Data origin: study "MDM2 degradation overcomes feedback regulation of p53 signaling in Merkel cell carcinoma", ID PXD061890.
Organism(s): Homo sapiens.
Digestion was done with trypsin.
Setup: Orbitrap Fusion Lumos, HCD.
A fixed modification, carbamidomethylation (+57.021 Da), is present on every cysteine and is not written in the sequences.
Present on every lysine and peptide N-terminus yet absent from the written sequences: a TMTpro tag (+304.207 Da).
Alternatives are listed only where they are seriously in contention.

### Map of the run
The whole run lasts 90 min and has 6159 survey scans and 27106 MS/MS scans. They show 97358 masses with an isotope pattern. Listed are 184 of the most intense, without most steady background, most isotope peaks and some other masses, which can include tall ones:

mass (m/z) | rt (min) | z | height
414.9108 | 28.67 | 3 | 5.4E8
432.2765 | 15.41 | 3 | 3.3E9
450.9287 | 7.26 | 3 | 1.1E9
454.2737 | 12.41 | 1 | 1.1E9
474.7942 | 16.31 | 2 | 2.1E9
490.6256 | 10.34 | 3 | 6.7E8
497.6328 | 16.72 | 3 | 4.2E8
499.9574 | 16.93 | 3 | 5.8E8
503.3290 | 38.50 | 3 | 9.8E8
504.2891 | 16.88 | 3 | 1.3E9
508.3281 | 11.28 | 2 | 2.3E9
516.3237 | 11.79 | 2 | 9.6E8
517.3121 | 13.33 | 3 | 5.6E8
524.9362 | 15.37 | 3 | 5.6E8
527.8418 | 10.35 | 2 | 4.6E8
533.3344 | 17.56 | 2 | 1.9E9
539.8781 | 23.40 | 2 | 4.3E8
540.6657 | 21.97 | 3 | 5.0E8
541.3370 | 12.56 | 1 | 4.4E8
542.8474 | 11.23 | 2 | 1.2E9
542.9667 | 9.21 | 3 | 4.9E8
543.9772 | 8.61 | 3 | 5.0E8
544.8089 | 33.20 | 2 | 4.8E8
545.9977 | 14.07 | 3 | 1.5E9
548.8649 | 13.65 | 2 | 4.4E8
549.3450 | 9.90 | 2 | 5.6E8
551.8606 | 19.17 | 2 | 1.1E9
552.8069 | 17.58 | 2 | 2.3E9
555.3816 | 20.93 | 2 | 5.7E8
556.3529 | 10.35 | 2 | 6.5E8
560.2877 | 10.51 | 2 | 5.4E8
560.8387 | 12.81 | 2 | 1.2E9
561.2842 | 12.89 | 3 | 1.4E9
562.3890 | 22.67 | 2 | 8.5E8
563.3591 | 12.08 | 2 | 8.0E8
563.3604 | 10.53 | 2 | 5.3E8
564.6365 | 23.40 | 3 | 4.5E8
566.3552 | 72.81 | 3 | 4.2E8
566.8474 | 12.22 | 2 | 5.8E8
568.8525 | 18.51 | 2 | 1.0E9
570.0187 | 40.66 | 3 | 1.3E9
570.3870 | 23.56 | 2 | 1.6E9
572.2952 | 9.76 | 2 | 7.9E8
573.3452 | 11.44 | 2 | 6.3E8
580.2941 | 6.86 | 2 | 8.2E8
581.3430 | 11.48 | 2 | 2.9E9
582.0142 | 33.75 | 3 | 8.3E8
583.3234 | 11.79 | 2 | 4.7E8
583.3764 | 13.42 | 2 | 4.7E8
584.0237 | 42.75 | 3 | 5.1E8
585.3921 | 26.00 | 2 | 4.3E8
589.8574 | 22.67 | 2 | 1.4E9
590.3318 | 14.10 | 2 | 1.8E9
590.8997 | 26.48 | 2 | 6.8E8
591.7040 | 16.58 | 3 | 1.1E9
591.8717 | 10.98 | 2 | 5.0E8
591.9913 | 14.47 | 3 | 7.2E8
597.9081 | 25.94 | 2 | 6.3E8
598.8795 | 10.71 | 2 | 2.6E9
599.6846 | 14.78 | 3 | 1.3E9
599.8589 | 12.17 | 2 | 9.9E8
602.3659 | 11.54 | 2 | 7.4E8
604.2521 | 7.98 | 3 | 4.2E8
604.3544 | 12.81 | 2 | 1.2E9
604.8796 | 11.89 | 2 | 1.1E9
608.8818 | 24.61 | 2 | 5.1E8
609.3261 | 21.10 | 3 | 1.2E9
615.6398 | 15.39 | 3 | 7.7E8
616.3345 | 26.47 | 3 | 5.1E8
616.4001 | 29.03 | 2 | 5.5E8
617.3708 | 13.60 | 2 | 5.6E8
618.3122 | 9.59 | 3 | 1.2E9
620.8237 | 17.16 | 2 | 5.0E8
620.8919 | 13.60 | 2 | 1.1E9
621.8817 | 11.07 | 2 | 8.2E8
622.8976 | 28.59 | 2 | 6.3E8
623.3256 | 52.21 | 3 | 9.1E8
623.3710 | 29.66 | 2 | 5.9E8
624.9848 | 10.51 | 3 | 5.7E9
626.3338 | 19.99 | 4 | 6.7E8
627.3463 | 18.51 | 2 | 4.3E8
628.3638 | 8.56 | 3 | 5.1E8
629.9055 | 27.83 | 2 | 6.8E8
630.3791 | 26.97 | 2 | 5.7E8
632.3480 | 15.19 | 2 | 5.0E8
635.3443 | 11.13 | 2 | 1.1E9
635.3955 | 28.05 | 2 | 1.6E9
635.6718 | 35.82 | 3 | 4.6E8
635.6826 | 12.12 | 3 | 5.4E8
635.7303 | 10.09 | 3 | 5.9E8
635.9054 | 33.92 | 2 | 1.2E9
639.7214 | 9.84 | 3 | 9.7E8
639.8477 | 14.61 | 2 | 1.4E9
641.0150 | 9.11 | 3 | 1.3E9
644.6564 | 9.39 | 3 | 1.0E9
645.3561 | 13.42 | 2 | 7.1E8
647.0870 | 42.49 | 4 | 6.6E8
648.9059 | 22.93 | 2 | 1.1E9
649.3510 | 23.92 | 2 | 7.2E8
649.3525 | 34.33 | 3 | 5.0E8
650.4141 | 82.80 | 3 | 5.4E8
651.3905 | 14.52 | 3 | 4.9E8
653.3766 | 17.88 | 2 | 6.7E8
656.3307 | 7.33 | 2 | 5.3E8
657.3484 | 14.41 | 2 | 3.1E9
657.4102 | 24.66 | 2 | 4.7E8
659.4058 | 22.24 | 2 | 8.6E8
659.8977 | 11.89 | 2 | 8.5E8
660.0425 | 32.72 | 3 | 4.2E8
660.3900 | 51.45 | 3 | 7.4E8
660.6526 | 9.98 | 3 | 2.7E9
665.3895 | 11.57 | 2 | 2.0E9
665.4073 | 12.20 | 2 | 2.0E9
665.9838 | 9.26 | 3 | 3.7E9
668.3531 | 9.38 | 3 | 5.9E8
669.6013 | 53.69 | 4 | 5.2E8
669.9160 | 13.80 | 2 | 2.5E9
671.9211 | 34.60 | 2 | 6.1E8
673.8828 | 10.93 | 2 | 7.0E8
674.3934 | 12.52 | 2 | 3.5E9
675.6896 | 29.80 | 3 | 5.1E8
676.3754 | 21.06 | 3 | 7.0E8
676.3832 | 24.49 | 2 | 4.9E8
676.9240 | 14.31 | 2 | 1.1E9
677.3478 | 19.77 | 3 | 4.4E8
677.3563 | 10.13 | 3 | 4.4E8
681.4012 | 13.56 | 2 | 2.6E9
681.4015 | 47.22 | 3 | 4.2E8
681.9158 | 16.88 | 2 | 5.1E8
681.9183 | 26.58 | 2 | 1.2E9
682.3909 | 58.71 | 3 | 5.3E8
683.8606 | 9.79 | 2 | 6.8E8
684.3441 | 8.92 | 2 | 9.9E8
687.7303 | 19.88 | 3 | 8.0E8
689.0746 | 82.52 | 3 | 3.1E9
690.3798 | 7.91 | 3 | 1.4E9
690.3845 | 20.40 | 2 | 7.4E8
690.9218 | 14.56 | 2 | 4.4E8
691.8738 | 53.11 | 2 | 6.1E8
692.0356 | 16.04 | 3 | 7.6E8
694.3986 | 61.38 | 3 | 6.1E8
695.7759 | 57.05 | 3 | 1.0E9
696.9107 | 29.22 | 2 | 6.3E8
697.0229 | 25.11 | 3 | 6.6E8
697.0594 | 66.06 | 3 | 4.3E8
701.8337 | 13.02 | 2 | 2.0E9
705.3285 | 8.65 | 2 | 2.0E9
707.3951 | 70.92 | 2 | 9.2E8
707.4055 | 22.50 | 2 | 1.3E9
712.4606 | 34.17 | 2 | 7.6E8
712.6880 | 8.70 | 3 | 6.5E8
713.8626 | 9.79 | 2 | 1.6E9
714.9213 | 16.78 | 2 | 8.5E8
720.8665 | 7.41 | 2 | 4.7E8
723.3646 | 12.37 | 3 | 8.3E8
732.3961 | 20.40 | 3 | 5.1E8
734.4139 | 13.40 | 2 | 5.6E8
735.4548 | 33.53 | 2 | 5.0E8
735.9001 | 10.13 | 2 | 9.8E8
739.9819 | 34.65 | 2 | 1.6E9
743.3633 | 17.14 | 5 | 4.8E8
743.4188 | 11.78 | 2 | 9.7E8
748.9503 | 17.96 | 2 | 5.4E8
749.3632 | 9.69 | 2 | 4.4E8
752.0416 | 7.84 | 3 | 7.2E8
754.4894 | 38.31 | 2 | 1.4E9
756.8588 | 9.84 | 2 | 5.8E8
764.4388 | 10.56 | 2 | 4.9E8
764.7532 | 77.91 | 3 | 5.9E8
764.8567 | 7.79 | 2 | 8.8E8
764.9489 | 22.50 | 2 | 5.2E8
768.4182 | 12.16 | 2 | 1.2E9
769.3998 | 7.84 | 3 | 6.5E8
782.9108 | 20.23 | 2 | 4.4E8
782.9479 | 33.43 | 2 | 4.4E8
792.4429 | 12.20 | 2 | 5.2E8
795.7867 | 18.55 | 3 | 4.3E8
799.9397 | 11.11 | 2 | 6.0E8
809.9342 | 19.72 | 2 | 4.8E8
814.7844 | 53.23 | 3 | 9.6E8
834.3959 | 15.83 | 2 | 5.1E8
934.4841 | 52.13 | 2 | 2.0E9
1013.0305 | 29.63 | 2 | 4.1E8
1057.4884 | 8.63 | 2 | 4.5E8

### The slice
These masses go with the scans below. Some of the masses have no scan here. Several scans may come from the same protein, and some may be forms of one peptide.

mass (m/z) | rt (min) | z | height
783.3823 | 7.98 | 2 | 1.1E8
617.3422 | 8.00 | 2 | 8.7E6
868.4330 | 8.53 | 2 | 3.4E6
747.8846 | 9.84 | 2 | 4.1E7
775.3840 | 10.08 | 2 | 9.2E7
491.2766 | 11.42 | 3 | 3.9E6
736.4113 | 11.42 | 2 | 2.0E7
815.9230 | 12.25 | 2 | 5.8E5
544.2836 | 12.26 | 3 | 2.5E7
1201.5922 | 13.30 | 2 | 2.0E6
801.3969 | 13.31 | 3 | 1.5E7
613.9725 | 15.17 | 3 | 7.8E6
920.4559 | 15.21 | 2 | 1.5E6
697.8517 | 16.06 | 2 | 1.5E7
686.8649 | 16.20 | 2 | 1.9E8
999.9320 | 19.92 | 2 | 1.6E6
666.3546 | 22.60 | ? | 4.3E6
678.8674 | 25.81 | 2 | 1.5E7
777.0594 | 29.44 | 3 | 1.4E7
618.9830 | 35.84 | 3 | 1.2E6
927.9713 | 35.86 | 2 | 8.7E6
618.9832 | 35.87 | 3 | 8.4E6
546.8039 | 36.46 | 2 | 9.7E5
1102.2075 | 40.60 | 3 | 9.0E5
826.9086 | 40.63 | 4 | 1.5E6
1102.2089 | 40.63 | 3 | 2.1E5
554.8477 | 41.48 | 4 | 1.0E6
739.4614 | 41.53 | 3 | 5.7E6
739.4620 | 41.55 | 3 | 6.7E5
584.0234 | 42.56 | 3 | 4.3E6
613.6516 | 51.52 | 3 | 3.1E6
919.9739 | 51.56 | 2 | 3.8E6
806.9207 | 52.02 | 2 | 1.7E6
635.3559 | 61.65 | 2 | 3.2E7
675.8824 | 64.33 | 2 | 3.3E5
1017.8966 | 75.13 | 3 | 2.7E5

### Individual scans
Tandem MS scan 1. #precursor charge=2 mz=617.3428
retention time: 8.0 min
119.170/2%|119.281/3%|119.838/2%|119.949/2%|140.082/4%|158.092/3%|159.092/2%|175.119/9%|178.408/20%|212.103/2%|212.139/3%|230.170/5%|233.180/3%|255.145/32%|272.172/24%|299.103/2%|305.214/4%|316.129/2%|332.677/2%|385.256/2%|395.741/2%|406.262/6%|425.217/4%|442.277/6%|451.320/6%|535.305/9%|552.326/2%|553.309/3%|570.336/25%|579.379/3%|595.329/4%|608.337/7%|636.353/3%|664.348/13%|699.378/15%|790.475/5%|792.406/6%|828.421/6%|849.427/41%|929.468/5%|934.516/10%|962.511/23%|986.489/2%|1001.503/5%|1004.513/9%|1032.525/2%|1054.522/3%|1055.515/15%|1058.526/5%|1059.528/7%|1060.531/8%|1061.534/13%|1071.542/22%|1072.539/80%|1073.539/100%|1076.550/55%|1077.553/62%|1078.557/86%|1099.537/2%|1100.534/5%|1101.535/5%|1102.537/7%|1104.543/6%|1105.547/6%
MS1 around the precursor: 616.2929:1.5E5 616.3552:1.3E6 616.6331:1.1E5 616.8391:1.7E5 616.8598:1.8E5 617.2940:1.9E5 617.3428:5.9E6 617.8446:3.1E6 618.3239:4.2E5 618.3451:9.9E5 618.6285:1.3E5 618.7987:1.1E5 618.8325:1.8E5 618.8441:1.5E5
First choice: TEEQGIPR (confidence 0.99)
Peak labels: b5 849.427; y2-17 255.145; y5 570.336; y2 272.172; b6 962.511; y6 699.378; b3 664.348; a6 934.516; b2 535.305; y1 175.119; precursor-18^2 608.337; b4 792.406; b1 406.262; y4 442.277; y7 828.421; cleaved tag 305.214; y1-17 158.092; a3 636.353; y5-17 553.309; y3 385.256

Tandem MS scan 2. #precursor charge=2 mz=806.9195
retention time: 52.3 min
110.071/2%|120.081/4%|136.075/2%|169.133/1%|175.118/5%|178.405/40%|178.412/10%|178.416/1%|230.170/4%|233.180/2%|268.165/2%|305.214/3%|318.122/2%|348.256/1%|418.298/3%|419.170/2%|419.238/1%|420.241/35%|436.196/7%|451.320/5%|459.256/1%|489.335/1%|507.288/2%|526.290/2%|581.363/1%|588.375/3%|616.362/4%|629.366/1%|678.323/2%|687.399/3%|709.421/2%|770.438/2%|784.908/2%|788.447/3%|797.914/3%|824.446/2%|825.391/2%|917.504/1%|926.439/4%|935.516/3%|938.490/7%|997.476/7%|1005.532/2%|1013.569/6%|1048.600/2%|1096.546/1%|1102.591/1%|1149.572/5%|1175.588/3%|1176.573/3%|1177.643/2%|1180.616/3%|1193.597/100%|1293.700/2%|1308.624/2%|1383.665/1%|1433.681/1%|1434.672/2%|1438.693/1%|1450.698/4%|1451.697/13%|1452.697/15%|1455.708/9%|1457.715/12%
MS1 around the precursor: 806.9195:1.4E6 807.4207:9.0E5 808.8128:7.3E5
First choice: DPVATFLETCR (confidence 0.99)
Peak labels: y10 1193.597; b1 420.241; y3 436.196; y8 997.476; y1 175.118; b3 616.362; F immonium 120.081; y7 926.439; b4 687.399; b5 788.447; cleaved tag 305.214; b6 935.516; y10-17 1176.573; y10-18 1175.588; precursor-18^2 797.914; y2-17 318.122; b8 1177.643; b5-18 770.438; y6 825.391; y5 678.323; y3-17 419.170; b7 1048.600; int PVA 268.165; y9 1096.546; b6-18 917.504; int PVATFL 629.366

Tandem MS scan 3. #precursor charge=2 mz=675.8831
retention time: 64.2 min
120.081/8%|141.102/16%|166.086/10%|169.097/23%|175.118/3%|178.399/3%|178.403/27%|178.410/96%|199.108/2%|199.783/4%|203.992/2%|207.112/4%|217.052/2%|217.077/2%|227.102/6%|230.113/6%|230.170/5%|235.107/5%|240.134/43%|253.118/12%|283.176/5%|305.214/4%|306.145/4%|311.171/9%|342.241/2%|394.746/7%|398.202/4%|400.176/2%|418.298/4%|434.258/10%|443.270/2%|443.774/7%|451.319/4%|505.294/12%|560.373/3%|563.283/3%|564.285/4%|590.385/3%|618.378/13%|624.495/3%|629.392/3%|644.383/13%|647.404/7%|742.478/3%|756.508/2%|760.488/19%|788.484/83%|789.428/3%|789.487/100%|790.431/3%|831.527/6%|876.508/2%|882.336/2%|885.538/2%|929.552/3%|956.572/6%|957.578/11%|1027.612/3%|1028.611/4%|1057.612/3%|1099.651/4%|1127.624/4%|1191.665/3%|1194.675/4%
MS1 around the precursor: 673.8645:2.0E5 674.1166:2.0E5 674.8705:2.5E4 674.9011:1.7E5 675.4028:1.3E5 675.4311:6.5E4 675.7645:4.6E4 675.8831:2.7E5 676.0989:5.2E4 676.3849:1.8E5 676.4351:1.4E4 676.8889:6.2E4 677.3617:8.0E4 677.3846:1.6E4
First choice: EALGIPAAASF (confidence 0.99)
Peak labels: b5 788.484; int PAA 240.134; a5 760.488; b3 618.378; y2 253.118; b2 505.294; y1 166.086; b1 434.258; int PAAA 311.171; F immonium 120.081; b7 956.572; int AAS 230.113; y2-18 235.107; cleaved tag 305.214; int PAAAS 398.202; y3-18 306.145; a3 590.385; b8 1027.612; y6 563.283; b6 885.538

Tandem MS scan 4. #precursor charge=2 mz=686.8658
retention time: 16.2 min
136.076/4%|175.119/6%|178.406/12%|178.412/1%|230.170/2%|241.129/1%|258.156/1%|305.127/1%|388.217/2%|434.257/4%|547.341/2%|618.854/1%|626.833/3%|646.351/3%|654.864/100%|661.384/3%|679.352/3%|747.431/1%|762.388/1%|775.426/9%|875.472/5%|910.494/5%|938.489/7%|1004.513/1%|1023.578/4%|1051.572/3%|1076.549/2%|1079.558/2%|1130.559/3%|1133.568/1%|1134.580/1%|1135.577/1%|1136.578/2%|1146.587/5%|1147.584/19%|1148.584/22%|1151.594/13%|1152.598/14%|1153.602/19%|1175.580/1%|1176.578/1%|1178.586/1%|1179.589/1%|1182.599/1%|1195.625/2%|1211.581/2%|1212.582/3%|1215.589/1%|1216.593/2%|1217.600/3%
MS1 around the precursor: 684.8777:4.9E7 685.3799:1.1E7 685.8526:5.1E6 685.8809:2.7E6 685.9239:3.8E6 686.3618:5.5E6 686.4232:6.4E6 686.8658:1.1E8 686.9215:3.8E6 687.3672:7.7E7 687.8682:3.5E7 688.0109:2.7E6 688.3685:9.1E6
First choice: ELNNYIM[Oxidation]R (confidence 0.90)
Peak labels: precursor-64^2 654.864; b4 775.426; b5 938.489; y1 175.119; a5 910.494; y7-64 875.472; a6 1023.578; b1 434.257; Y immonium 136.076; b6 1051.572; b3 661.384; b2 547.341; y2-17 305.127; a4 747.431; y6-64 762.388; y2-64 258.156

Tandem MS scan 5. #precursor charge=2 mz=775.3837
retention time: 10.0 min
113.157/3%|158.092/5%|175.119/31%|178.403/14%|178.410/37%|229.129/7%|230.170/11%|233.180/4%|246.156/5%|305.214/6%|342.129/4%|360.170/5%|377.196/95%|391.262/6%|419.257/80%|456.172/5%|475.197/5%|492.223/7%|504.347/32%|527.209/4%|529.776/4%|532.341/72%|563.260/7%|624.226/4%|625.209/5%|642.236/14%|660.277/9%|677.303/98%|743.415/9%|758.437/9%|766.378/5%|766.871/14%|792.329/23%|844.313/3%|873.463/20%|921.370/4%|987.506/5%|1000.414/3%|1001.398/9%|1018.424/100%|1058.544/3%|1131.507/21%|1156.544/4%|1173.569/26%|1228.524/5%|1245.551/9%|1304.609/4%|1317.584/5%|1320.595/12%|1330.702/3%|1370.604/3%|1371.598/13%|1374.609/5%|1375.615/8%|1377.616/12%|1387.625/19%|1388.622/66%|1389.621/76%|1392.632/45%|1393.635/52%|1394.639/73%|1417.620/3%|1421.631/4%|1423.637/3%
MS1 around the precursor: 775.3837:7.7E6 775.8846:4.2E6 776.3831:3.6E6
First choice: NIPEDNADMAR (confidence 0.99)
Peak labels: y9 1018.424; y6 677.303; y3 377.196; b1 419.257; b2 532.341; a2 504.347; y1 175.119; b8 1173.569; y7 792.329; y10 1131.507; b5 873.463; int PEDNAD 642.236; precursor-17^2 766.871; y6-17 660.277; y9-17 1001.398; b4 758.437; y2-17 229.129; y4 492.223; y5 563.260; cleaved tag 305.214; a1 391.262; y2 246.156; y4-17 475.197; int PEDN 456.172; y3-17 360.170; precursor-18^2 766.378; y1-17 158.092; b6 987.506; b8-17 1156.544; y8 921.370; int PED 342.129; b9 1304.609; int PEDNA 527.209; b7 1058.544; y9-18 1000.414

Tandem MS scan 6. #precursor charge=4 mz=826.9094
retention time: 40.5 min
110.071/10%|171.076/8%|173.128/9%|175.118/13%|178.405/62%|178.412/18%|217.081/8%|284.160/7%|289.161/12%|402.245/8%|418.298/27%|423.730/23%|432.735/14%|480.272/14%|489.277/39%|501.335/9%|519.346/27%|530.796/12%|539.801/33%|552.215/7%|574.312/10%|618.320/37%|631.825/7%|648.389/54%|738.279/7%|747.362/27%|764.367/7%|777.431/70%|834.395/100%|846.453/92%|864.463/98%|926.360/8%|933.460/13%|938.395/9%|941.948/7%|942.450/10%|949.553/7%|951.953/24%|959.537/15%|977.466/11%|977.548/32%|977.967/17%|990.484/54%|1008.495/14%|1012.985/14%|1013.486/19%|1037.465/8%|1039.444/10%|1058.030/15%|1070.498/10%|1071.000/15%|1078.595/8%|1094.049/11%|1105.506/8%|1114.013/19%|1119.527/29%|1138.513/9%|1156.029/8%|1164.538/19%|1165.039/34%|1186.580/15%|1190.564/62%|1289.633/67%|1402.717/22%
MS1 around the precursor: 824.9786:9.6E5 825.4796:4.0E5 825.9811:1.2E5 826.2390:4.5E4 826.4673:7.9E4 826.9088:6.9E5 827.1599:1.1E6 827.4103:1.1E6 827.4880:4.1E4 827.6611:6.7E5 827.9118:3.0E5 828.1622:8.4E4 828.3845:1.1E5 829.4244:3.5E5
First choice: LTEESLTSDAANDNHIVAEGVSEESLNR (confidence 0.99)
Peak labels: y7 834.395; b5 864.463; b5-18 846.453; b4 777.431; y12 1289.633; y11 1190.564; y9 990.484; b3 648.389; y4 489.277; y5 618.320; y22^2 13C 1165.039; b6 977.548; y10 1119.527; y6 747.362; b2 519.346; b1 418.298; b15^2 951.953; y13 1402.717; y19^2 13C 1013.486; y22^2 1164.538; y21^2 1114.013; y18^2 13C 977.967; b20^2 1186.580; b17^2 1058.030; b6-18 959.537; y20^2 13C 1071.000; y19^2 1012.985; b16^2 1008.495; y8 933.460; y1 175.118; y2 289.161; y18^2 977.466; y20^2 1070.498; H immonium 110.071; y17^2 13C 942.450; b2-18 501.335; y22-17^2 1156.029; b7 1078.595; y21-17^2 1105.506; y3 402.245; int ES 217.081; a6 949.553; y17^2 941.948

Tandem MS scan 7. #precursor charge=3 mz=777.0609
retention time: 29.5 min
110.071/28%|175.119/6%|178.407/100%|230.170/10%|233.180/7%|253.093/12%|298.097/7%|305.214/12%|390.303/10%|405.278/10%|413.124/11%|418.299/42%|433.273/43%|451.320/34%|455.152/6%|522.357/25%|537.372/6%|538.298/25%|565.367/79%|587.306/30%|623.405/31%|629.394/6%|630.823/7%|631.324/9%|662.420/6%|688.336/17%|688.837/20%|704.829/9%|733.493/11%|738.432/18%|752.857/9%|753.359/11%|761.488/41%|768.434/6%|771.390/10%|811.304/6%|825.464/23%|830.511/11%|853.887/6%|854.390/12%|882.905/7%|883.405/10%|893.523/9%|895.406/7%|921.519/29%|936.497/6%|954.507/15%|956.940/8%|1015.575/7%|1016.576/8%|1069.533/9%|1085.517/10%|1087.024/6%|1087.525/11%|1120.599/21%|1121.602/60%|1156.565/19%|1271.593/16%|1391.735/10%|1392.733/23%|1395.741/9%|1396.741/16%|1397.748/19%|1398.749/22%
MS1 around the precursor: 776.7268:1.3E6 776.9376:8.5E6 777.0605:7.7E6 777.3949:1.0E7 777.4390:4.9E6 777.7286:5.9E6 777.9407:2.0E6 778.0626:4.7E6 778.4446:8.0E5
First choice: LFPVCHDSDESDTAK (confidence 0.99)
Peak labels: b2 565.367; b1 418.299; b4 761.488; y1 451.320; y3 623.405; b7^2 587.306; b5 921.519; H immonium 110.071; y2 522.357; y5 825.464; b9^2 13C 688.837; y8 1156.565; y4 738.432; b9^2 688.336; y9 1271.593; y6 954.507; cleaved tag 305.214; int HD 253.093; b12^2 13C 854.390; a4 733.493; b10^2 13C 753.359; int CHD 413.124; precursor-17^3 771.390; a1 390.303; y13^2 13C 883.405; b8^2 13C 631.324; y7 1069.533; a5 893.523; y10^2 704.829; b10^2 752.857; int CH 298.097; y13^2 882.905; b13-18^2 895.406; b8^2 630.823; b12^2 853.887; a2 537.372; b3 662.420; int HDSD 455.152; y6-18 936.497

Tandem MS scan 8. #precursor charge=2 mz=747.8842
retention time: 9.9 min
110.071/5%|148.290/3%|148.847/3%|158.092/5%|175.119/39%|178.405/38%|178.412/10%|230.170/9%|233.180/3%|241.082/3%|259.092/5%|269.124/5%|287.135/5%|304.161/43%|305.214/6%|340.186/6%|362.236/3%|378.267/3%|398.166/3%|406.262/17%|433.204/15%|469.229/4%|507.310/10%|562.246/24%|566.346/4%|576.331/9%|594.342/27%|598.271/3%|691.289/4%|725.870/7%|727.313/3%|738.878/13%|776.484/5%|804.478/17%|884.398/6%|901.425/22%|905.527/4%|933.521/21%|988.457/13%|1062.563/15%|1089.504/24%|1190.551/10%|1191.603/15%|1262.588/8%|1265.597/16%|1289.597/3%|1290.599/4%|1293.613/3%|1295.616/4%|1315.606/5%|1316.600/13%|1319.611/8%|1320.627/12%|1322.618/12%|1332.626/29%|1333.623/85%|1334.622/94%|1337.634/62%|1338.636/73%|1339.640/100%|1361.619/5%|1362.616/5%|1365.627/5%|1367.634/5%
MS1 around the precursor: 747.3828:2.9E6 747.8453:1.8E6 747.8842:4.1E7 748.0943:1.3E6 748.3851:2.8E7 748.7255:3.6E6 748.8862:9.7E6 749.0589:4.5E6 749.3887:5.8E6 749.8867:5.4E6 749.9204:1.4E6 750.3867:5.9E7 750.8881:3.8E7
First choice: TTSPLEEEER (confidence 0.99)
Peak labels: y2 304.161; y1 175.119; b3 594.342; y4 562.246; y9 1089.504; y7 901.425; b6 933.521; b5 804.478; b1 406.262; b8 1191.603; b7 1062.563; y3 433.204; precursor-18^2 738.878; y8 988.457; b2 507.310; b3-18 576.331; cleaved tag 305.214; int PLE 340.186; y7-17 884.398; a5 776.484; y2-17 287.135; y1-17 158.092; a3 566.346; int PLEE 469.229; y5 691.289; a6 905.527; int PLEEE 598.271; a1 378.267; int PLEEEE 727.313

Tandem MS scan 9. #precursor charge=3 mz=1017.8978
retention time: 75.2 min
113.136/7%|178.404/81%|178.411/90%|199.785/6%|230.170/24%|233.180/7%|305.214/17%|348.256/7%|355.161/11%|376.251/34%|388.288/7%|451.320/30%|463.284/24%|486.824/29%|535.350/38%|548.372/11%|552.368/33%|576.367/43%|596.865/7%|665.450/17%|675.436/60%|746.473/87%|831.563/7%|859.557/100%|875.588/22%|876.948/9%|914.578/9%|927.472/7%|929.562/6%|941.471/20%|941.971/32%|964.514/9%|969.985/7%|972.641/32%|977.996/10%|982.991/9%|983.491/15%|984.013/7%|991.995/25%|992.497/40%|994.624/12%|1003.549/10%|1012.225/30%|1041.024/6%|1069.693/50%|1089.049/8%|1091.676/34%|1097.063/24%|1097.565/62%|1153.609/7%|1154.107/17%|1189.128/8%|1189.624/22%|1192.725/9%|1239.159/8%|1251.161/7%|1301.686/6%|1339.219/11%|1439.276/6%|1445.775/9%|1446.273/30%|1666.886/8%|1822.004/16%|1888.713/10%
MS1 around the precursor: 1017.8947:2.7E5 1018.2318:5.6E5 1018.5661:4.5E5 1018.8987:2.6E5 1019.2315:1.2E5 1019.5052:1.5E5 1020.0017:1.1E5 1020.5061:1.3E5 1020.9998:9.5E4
First choice: unidentified

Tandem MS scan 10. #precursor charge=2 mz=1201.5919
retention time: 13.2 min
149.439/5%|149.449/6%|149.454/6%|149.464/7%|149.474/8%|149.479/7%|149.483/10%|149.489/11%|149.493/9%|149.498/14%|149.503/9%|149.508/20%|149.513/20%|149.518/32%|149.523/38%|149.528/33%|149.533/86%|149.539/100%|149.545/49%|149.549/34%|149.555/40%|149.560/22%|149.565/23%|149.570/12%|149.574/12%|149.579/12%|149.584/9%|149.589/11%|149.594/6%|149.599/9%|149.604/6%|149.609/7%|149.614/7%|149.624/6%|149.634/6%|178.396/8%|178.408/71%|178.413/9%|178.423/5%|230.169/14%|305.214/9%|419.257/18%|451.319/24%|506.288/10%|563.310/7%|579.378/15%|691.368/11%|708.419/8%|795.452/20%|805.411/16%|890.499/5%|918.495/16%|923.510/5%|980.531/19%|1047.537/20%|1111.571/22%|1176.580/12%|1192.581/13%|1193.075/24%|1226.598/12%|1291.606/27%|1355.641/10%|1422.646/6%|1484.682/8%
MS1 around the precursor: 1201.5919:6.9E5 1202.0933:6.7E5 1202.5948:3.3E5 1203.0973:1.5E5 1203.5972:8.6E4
First choice: NSGQNLEEDMGQSEQK (confidence 0.99)
Peak labels: b9 1291.606; y1 451.319; precursor-17^2 1193.075; y7 1111.571; y4 795.452; b7 1047.537; y6 980.531; b1 419.257; b5 805.411; b6 918.495; y2 579.378; precursor-18^2 1192.581; y8 1226.598; b8 1176.580; b4 691.368; b2 506.288; y9 1355.641; cleaved tag 305.214; y10 1484.682; y3 708.419; b3 563.310; b10 1422.646; a6 890.499; y5 923.510

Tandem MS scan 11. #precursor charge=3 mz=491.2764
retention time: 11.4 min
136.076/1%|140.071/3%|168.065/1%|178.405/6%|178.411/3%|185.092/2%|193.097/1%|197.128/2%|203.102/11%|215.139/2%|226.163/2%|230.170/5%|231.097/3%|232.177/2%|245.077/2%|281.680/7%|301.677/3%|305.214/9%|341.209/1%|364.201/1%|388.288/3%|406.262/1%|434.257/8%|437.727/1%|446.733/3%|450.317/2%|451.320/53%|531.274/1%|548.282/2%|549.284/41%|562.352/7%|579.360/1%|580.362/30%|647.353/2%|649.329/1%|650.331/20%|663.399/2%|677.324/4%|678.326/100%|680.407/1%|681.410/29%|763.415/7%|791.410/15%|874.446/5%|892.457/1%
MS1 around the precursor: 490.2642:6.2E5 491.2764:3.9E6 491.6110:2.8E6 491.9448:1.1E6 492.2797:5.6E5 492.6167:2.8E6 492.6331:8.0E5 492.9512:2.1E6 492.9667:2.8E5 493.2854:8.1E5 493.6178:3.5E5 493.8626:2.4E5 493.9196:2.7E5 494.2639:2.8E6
First choice: EDEITEK (confidence 0.95)
Peak labels: b3 678.326; y1 451.320; b2 549.284; y2 580.362; y3 681.410; a3 650.331; b4 791.410; int TE-28 203.102; cleaved tag 305.214; b1 434.257; y2-18 562.352; y2-18^2 281.680; a4 763.415; b5-18 874.446; int TE 231.097; y3-18 663.399; y1^2 226.163; int DE 245.077; int IT-18 197.128; int IT 215.139; b2-18 531.274; y3^2 341.209; a1 406.262; b5 892.457

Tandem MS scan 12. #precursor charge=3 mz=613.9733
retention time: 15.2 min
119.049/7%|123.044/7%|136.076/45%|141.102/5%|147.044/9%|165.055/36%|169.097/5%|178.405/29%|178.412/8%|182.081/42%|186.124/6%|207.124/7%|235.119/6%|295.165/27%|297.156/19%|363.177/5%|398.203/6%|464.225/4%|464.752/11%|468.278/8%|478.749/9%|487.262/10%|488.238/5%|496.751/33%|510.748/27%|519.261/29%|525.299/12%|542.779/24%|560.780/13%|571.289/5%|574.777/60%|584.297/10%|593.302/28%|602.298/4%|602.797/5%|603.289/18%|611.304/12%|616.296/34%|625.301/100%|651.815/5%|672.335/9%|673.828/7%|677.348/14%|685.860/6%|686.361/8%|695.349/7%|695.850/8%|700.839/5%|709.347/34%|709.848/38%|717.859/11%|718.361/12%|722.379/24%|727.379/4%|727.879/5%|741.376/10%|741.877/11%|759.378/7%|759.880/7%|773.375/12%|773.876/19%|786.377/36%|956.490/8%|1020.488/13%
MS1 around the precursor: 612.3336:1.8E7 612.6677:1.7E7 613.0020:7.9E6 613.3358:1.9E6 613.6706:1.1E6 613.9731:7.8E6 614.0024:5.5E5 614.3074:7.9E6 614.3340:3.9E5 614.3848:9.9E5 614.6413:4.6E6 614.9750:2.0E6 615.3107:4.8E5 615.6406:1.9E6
First choice: YGM[Oxidation]NPHQTPAQLY (confidence 0.99)
Peak labels: b8^2 625.301; b7^2 574.777; Y immonium 136.076; y1 182.081; b10^2 13C 709.848; b4 786.377; b8-18^2 616.296; b10^2 709.347; y9-17^2 519.261; y2 295.165; b6^2 510.748; b4-64 722.379; b11^2 13C 773.876; int PAQ 297.156; b6 1020.488; b11^2 773.375; b2 525.299; b3 672.335; b6-64 956.490; b1 468.278; int PH-28 207.124; b9^2 673.828; int PH 235.119; int QTPA 398.203; b10-17^2 700.839; int PHQ 363.177; int PA-28 141.102; int PA 169.097; int PHQT 464.225

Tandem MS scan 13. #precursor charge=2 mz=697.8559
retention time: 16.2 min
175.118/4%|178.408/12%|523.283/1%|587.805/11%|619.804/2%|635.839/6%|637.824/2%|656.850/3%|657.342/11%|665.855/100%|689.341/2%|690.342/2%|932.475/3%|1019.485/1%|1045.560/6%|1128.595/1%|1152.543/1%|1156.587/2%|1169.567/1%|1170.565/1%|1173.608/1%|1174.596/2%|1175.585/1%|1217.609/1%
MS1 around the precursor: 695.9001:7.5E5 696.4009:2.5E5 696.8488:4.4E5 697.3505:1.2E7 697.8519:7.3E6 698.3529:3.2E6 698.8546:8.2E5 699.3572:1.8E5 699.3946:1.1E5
First choice: ELNNYIM[Oxidation]R, carrying a sodium ion in place of a proton (+21.982 Da) at an undetermined site (confidence 0.35)
Peak labels: precursor-64^2 665.855; y1 175.118; b7-64 1156.587; precursor-17^2 689.341

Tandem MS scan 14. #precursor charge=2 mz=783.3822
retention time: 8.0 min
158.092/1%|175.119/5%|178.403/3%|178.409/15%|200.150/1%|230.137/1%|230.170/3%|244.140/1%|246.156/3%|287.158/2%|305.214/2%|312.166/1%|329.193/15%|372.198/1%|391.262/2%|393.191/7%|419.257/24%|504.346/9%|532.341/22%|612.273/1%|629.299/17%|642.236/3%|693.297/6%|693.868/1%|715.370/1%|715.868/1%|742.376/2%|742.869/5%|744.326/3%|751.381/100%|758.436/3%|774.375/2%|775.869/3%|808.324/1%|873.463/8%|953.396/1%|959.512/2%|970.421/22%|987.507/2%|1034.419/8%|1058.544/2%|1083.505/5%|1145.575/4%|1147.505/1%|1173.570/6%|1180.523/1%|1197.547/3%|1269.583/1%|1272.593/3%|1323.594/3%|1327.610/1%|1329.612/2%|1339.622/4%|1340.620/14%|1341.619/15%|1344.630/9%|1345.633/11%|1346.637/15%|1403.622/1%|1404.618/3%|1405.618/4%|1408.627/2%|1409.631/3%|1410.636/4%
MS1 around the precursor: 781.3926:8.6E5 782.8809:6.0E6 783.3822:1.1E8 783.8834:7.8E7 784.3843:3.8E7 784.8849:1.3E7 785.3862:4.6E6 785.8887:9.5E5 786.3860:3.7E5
Against scan 5, this peptide measures about 16.00 Da heavier. The peaks in common include scan 5's b2, b4, b5, b6, b7, b8, y1 and y2. Shifted by that mass: that scan's y3 to 393.191, y6 to 693.297, y7 to 808.324, y9 to 1034.419, y10 to 1147.505.
First choice: NIPEDNADM[Oxidation]AR (confidence 0.99)
Peak labels: precursor-64^2 751.381; b1 419.257; b2 532.341; y9-64 970.421; y6-64 629.299; y3-64 329.193; a2 504.346; b5 873.463; y9 1034.419; y3 393.191; y6 693.297; b8 1173.570; y1 175.119; y10-64 1083.505; a8 1145.575; y2 246.156; y7-64 744.326; b4 758.436; int PEDNAD 642.236; a1 391.262; b6 987.507; b7 1058.544; precursor-18^2 774.375; a6 959.512; cleaved tag 305.214; y10 1147.505; y7 808.324; y1-17 158.092

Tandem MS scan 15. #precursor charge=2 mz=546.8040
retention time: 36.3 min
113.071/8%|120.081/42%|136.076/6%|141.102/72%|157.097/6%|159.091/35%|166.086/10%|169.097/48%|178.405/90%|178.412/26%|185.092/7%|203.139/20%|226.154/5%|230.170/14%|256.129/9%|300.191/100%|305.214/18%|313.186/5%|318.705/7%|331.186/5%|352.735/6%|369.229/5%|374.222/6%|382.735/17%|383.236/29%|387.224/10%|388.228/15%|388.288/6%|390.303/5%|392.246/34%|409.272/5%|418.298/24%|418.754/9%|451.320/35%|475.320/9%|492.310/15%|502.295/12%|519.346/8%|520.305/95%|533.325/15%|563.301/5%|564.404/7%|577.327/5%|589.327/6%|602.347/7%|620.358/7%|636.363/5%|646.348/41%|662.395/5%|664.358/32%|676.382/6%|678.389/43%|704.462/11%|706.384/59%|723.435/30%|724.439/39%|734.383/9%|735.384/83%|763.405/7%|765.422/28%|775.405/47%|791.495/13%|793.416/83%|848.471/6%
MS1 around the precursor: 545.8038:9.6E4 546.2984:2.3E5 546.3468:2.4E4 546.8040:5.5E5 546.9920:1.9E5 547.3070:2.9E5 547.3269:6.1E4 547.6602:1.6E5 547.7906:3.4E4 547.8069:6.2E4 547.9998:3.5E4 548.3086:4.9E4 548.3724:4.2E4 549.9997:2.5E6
First choice: SQWSPAL (confidence 0.95)
Peak labels: y3 300.191; b2 520.305; b4 793.416; b3 706.384; b4-18 775.405; a3 678.389; W immonium 159.091; b1 392.246; a4 765.422; y2 203.139; cleaved tag 305.214; a2 492.310; b2-18 502.295; y4 387.224; int SPA 256.129

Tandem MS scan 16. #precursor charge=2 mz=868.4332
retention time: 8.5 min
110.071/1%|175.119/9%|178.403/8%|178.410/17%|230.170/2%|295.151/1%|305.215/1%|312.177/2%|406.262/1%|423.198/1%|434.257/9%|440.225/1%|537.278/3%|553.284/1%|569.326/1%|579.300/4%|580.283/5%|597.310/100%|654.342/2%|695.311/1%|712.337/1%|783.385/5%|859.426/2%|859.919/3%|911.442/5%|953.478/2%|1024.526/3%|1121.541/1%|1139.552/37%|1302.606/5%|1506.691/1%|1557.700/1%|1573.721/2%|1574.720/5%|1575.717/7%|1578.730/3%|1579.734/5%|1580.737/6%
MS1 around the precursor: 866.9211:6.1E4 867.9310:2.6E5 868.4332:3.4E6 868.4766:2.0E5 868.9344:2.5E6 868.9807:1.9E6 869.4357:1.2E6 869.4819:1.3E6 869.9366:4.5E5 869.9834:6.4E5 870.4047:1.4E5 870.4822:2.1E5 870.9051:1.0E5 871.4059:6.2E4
First choice: EYGEQIDPSTHR (confidence 0.90) or EGYEQIDPSTHR (confidence 0.05)
Two adjacent residues could be the other way round.
Peak labels for the first candidate: b7 1139.552; b1 434.257; y1 175.119; y5-17 580.283; b5 911.442; b4 783.385; y11 1302.606; b6 1024.526; precursor-17^2 859.919; y2 312.177; b3 654.342; precursor-18^2 859.426; y8 953.478; a1 406.262; cleaved tag 305.215; b7-18 1121.541; y2-17 295.151; y6 712.337; y6-17 695.311; H immonium 110.071; int PSTH 423.198; a2 569.326

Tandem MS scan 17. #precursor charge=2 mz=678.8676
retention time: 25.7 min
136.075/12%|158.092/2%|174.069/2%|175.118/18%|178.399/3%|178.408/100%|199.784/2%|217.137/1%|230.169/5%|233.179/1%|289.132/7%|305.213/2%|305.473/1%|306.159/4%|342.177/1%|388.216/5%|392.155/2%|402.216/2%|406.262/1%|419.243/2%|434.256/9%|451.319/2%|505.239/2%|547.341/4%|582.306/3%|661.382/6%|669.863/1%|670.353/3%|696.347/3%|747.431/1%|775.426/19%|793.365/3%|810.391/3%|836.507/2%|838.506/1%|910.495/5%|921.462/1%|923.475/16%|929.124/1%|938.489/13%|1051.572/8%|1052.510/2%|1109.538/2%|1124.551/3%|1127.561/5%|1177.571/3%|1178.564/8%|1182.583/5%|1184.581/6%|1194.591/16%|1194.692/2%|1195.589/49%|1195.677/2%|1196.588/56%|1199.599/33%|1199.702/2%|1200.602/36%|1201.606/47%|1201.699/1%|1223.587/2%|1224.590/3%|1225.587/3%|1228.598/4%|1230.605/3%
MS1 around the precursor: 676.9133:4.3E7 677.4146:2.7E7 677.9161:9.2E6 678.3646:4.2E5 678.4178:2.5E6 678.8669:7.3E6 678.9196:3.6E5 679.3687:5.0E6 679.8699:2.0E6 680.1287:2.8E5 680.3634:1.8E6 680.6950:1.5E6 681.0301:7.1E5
Relative to scan 4, the neutral mass is about 16.00 Da lighter. Recurring here: that scan's b1, b2, b3, b4, b5, b6 and y1.
First choice: ELNNYIMR (confidence 0.99)
Peak labels: b4 775.426; y1 175.118; y7 923.475; b5 938.489; Y immonium 136.075; b1 434.256; b6 1051.572; y2-17 289.132; b3 661.382; a5 910.495; y2 306.159; b2 547.341; y5 696.347; y4 582.306; precursor-17^2 670.353; y6-17 793.365; y6 810.391; cleaved tag 305.213; int LNNY 505.239; y3 419.243; int NNY 392.155; y3-17 402.216; y1-17 158.092; a1 406.262; precursor-18^2 669.863; b5-17 921.462; int LNN 342.177; a4 747.431

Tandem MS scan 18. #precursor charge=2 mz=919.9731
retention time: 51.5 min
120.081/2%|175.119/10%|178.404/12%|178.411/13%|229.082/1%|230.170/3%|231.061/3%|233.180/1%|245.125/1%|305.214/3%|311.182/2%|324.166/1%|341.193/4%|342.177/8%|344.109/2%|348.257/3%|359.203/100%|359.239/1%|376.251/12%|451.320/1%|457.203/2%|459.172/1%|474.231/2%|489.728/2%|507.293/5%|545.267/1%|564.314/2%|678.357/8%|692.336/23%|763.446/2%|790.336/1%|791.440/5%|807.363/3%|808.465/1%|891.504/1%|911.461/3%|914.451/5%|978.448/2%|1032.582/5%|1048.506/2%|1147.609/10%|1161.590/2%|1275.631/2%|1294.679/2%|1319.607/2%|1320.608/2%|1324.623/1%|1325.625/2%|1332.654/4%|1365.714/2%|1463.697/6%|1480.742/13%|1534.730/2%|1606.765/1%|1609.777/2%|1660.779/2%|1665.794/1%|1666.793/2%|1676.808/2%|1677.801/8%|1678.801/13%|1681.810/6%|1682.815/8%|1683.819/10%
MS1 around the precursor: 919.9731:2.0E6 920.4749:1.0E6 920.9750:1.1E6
First choice: AMGNLQIDFADPSR (confidence 0.99)
Peak labels: y3 359.203; y6 692.336; b11 1480.742; b1 376.251; y1 175.119; b8 1147.609; y3-17 342.177; b4 678.357; y13 1463.697; b2 507.293; b5 791.440; b7 1032.582; y3-18 341.193; y12 1332.654; a1 348.257; precursor-17^2 911.461; y7 807.363; cleaved tag 305.214; F immonium 120.081; a5 763.446; b3 564.314; y9 1048.506; b9 1294.679; y10 1161.590; b10 1365.714; y4-17 457.203; y4 474.231; y11 1275.631; y7-17 790.336; y2-17 245.125; y5 545.267

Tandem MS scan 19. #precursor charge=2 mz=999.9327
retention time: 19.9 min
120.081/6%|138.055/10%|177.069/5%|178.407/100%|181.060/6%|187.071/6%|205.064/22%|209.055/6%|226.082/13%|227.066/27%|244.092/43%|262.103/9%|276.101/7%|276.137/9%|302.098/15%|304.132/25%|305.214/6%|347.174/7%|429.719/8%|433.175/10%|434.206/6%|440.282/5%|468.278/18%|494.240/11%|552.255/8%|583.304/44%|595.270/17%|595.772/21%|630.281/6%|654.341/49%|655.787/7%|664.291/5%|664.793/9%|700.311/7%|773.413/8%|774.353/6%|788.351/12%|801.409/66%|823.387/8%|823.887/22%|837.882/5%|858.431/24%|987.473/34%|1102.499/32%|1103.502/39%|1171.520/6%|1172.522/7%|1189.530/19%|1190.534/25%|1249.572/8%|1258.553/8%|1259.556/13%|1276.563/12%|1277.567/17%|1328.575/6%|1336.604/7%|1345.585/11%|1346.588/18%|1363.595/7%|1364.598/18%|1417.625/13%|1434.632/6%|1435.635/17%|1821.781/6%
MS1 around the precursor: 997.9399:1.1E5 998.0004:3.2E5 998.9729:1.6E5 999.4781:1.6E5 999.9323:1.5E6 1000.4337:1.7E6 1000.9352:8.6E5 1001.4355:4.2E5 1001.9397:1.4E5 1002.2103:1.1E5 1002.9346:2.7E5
First choice: YDAFGEDSSSAM[Oxidation]GVEN (confidence 0.99)
Peak labels: b4 801.409; b3 654.341; b2 583.304; y2-18 244.092; b7 13C 1103.502; b6 987.473; b7 1102.499; b8 13C 1190.534; int M[Oxidation]GV 304.132; b5 858.431; b8 1189.530; b1 468.278; b10-18 13C 1346.588; b9 13C 1277.567; int GED 302.098; b9 1276.563; b10-18 1345.585; int M[Oxidation]GVE 433.175; y2 262.103; a4 773.413; b9-18 1258.553; b10 1363.595; int AM[Oxidation]G 276.101; b8-18 13C 1172.522; b8-18 1171.520; F immonium 120.081; cleaved tag 305.214; b11 1434.632; a1 440.282

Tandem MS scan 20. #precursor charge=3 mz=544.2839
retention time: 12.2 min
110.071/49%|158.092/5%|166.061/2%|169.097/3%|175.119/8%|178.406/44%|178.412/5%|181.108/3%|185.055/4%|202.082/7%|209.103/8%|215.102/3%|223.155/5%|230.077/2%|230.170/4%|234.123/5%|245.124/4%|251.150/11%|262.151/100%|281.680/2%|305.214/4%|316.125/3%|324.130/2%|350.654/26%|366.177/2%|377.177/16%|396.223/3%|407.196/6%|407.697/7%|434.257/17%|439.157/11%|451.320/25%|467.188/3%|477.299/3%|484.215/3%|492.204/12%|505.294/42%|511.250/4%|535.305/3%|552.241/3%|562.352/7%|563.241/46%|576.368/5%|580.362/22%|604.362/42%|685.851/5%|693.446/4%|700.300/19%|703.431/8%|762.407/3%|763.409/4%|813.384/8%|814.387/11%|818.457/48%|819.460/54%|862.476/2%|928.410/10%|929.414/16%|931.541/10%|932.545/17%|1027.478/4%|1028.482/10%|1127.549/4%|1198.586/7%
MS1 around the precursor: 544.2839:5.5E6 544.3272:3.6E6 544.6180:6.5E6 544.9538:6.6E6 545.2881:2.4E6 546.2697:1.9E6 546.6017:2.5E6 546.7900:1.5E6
First choice: EAVVDLHADDSR (confidence 0.99)
Peak labels: y2 262.151; H immonium 110.071; b5 818.457; y5 563.241; b3 604.362; b2 505.294; y6^2 350.654; y6 700.300; b1 434.257; y3 377.177; y4 492.204; int LH 251.150; int HADD 439.157; y8 928.410; b6 931.541; y7 813.384; y1 175.119; b4 703.431; int HA 209.103; y7^2 407.196; a3 576.368; y1-17 158.092; int LH-28 223.155; y9 1027.478; y2-17 245.124; cleaved tag 305.214; int VD 215.102; a2 477.299; int HA-28 181.108; int DLH 366.177; int HAD 324.130

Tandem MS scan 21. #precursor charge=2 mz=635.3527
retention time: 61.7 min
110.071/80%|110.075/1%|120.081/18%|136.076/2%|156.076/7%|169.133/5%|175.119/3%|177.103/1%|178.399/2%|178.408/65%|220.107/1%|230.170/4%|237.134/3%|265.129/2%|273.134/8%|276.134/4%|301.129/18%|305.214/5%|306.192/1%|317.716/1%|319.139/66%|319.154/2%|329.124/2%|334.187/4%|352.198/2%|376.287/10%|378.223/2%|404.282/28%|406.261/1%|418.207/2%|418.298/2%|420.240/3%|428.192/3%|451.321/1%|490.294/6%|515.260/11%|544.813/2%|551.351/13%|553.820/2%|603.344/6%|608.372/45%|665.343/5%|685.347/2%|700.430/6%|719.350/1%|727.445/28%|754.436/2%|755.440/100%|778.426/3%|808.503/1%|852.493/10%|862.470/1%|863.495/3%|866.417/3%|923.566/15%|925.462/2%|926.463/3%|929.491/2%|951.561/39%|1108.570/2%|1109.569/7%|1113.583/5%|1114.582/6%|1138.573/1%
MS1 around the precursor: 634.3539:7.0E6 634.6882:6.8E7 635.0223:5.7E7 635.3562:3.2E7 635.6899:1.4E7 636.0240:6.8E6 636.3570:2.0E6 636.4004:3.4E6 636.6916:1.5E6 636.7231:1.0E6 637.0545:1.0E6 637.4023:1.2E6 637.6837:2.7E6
First choice: VFGFPVHY (confidence 0.99)
Peak labels: b4 755.440; H immonium 110.071; y2 319.139; b3 608.372; b6 951.561; b1 404.282; a4 727.445; F immonium 120.081; y2-18 301.129; a6 923.566; b2 551.351; y4 515.260; b5 852.493; a1 376.287; cleaved tag 305.214; int PVH 334.187; y7 866.417; int VH 237.134; Y immonium 136.076; y3 418.207; b7^2 544.813; y6 719.350

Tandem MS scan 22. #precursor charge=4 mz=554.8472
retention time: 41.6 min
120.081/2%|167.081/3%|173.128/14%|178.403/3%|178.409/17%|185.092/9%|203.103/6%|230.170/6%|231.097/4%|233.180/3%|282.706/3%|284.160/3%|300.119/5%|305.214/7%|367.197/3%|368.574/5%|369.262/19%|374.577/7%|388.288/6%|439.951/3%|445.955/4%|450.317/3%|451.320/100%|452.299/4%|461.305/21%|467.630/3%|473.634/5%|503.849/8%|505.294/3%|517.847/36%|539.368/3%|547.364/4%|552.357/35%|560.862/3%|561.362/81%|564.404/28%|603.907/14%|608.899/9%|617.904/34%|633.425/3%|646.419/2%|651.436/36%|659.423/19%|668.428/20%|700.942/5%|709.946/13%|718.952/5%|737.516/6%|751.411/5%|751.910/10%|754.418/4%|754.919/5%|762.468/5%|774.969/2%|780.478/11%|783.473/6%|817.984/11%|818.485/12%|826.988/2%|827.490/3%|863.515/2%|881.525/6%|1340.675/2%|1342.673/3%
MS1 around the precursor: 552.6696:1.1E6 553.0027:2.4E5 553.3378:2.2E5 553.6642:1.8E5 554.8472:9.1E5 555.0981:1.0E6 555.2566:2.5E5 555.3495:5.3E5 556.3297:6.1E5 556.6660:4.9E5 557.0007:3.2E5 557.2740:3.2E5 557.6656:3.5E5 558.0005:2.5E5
First choice: KPSISITTESLK (confidence 0.99)
Peak labels: y1 451.320; b5^2 561.362; y3 651.436; b4^2 517.847; b5-18^2 552.357; b6^2 617.904; y2 564.404; b3^2 461.305; b7^2 668.428; b1^2 369.262; b7-18^2 659.423; b8-18^2 709.946; b10-18^2 13C 818.485; b10-18^2 817.984; y4 780.478; b6-18^2 608.899; int PS 185.092; cleaved tag 305.214; b1 737.516; b9^2 783.473; int TT 203.103; y5 881.525; y4-18 762.468; b8^2 718.952; b3-18^2 452.299; int TE 231.097; b10^2 13C 827.490; int PS-18 167.081; y3-18 633.425; y2^2 282.706; b10^2 826.988; y5-18 863.515

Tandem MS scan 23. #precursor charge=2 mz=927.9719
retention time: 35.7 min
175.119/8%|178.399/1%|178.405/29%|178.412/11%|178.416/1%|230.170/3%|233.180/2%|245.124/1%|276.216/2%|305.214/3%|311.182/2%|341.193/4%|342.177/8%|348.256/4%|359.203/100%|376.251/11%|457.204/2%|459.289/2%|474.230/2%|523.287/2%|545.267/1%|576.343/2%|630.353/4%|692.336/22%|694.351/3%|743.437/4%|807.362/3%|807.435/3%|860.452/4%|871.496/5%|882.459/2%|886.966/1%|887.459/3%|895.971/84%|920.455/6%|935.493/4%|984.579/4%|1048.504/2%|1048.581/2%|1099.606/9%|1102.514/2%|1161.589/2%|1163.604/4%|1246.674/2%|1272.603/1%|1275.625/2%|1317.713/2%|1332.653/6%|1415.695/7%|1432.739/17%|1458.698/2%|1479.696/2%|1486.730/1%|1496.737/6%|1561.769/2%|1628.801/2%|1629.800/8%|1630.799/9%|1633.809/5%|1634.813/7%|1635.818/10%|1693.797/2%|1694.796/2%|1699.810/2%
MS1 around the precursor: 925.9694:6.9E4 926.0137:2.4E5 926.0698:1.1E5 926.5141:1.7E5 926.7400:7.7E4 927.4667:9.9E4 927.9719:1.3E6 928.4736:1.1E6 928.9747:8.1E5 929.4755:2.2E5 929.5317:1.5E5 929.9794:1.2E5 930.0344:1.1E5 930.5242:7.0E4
Compared with scan 18, the neutral mass is about 16.00 Da heavier. The peaks in common include that scan's y4, y5, y6, y7, y9, y10, y11 and y12. Moved by the same mass: that scan's b2 to 523.287, b4 to 694.351, b5 to 807.435, b7 to 1048.581, b8 to 1163.604.
First choice: AM[Oxidation]GNLQIDFADPSR (confidence 0.99)
Peak labels: y3 359.203; precursor-64^2 895.971; y6 692.336; b11-64 1432.739; b1 376.251; b8-64 1099.606; y3-17 342.177; y1 175.119; y13-64 1415.695; y12 1332.653; y8 920.455; b11 1496.737; b6-64 871.496; y3-18 341.193; b8 1163.604; b6 935.493; a1 348.256; b7-64 984.579; b4-64 630.353; b5-64 743.437; y7 807.362; b4 694.351; b5 807.435; cleaved tag 305.214; y9 1048.504; b2 523.287; b7 1048.581; b2-64 459.289; y11 1275.625; y4 474.230; y4-17 457.204; y10 1161.589; b10-64 1317.713; b9-64 1246.674; y13 1479.696; y5 545.267; y2-17 245.124

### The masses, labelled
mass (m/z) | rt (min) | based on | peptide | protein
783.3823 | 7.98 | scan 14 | NIPEDNADM[Oxidation]AR | ATIC
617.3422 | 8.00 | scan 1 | TEEQGIPR | ACIN1
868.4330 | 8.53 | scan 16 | EYGEQIDPSTHR | CNPY2
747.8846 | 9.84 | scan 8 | TTSPLEEEER | ACIN1
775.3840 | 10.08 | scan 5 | NIPEDNADMAR | ATIC
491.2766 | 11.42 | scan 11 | EDEITEK | NOP58
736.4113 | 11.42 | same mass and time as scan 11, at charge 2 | EDEITEK | NOP58
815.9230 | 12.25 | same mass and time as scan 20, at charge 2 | EAVVDLHADDSR | ACIN1
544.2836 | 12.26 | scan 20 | EAVVDLHADDSR | ACIN1
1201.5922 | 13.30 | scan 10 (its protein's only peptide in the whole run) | NSGQNLEEDMGQSEQK | GRPEL1 (rests on one peptide)
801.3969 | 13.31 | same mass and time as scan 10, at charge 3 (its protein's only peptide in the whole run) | NSGQNLEEDMGQSEQK | GRPEL1 (rests on one peptide)
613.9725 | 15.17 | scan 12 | YGM[Oxidation]NPHQTPAQLY | ATIC
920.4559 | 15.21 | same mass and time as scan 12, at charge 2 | YGM[Oxidation]NPHQTPAQLY | ATIC
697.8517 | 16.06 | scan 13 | ELNNYIM[Oxidation]R plus a sodium ion in place of a proton (+21.982 Da), site not determined (only a guess) | NOP58, if the peptide is right
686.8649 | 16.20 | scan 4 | ELNNYIM[Oxidation]R | NOP58
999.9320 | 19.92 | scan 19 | YDAFGEDSSSAM[Oxidation]GVEN | NOP58
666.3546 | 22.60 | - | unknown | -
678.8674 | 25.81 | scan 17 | ELNNYIMR | NOP58
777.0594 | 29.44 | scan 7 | LFPVCHDSDESDTAK | DNMT3A
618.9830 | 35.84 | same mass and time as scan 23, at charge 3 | AM[Oxidation]GNLQIDFADPSR | GNAI2
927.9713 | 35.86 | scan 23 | AM[Oxidation]GNLQIDFADPSR | GNAI2
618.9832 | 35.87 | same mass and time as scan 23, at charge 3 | AM[Oxidation]GNLQIDFADPSR | GNAI2
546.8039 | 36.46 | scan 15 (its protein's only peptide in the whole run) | SQWSPAL | UBE2D1 (or a close relative) (rests on one peptide)
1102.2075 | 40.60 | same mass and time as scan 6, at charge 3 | LTEESLTSDAANDNHIVAEGVSEESLNR | TTC39C
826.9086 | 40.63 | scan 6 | LTEESLTSDAANDNHIVAEGVSEESLNR | TTC39C
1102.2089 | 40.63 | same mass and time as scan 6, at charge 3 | LTEESLTSDAANDNHIVAEGVSEESLNR | TTC39C
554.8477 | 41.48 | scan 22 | KPSISITTESLK | ACIN1
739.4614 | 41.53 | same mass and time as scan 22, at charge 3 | KPSISITTESLK | ACIN1
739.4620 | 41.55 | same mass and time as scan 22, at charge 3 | KPSISITTESLK | ACIN1
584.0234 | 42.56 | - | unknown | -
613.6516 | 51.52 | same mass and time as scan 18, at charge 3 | AMGNLQIDFADPSR | GNAI2
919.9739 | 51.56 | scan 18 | AMGNLQIDFADPSR | GNAI2
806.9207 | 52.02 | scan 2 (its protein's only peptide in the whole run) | DPVATFLETCR | FAAP100 (rests on one peptide)
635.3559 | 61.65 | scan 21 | VFGFPVHY | DNMT3A
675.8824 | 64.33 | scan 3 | EALGIPAAASF | ATIC
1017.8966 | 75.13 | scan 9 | unknown | -

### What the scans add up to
- Scans 1, 8, 20 and 22: 4 peptides of Apoptotic chromatin condensation inducer in the nucleus (ACIN1, Q9UKV3). These scans cover residues 363-372, 861-872, 885-896 and 1108-1115 of its 1341 residues.
- Scans 3, 5, 12 and 14: 3 peptides of Bifunctional purine biosynthesis protein ATIC (ATIC, P31939). These scans cover residues 80-90, 208-220 and 255-265 of its 592 residues.
- Scans 4, 11, 17 and 19: 3 peptides of Nucleolar protein 58 (NOP58, Q9Y2X3). These scans cover residues 175-182, 372-387 and 451-457 of its 529 residues. Scan 13 may belong here too.
- Scans 7 and 21: 2 peptides of DNA (cytosine-5)-methyltransferase 3A (DNMT3A, Q9Y6K1). These scans cover residues 383-397 and 867-874 of its 912 residues.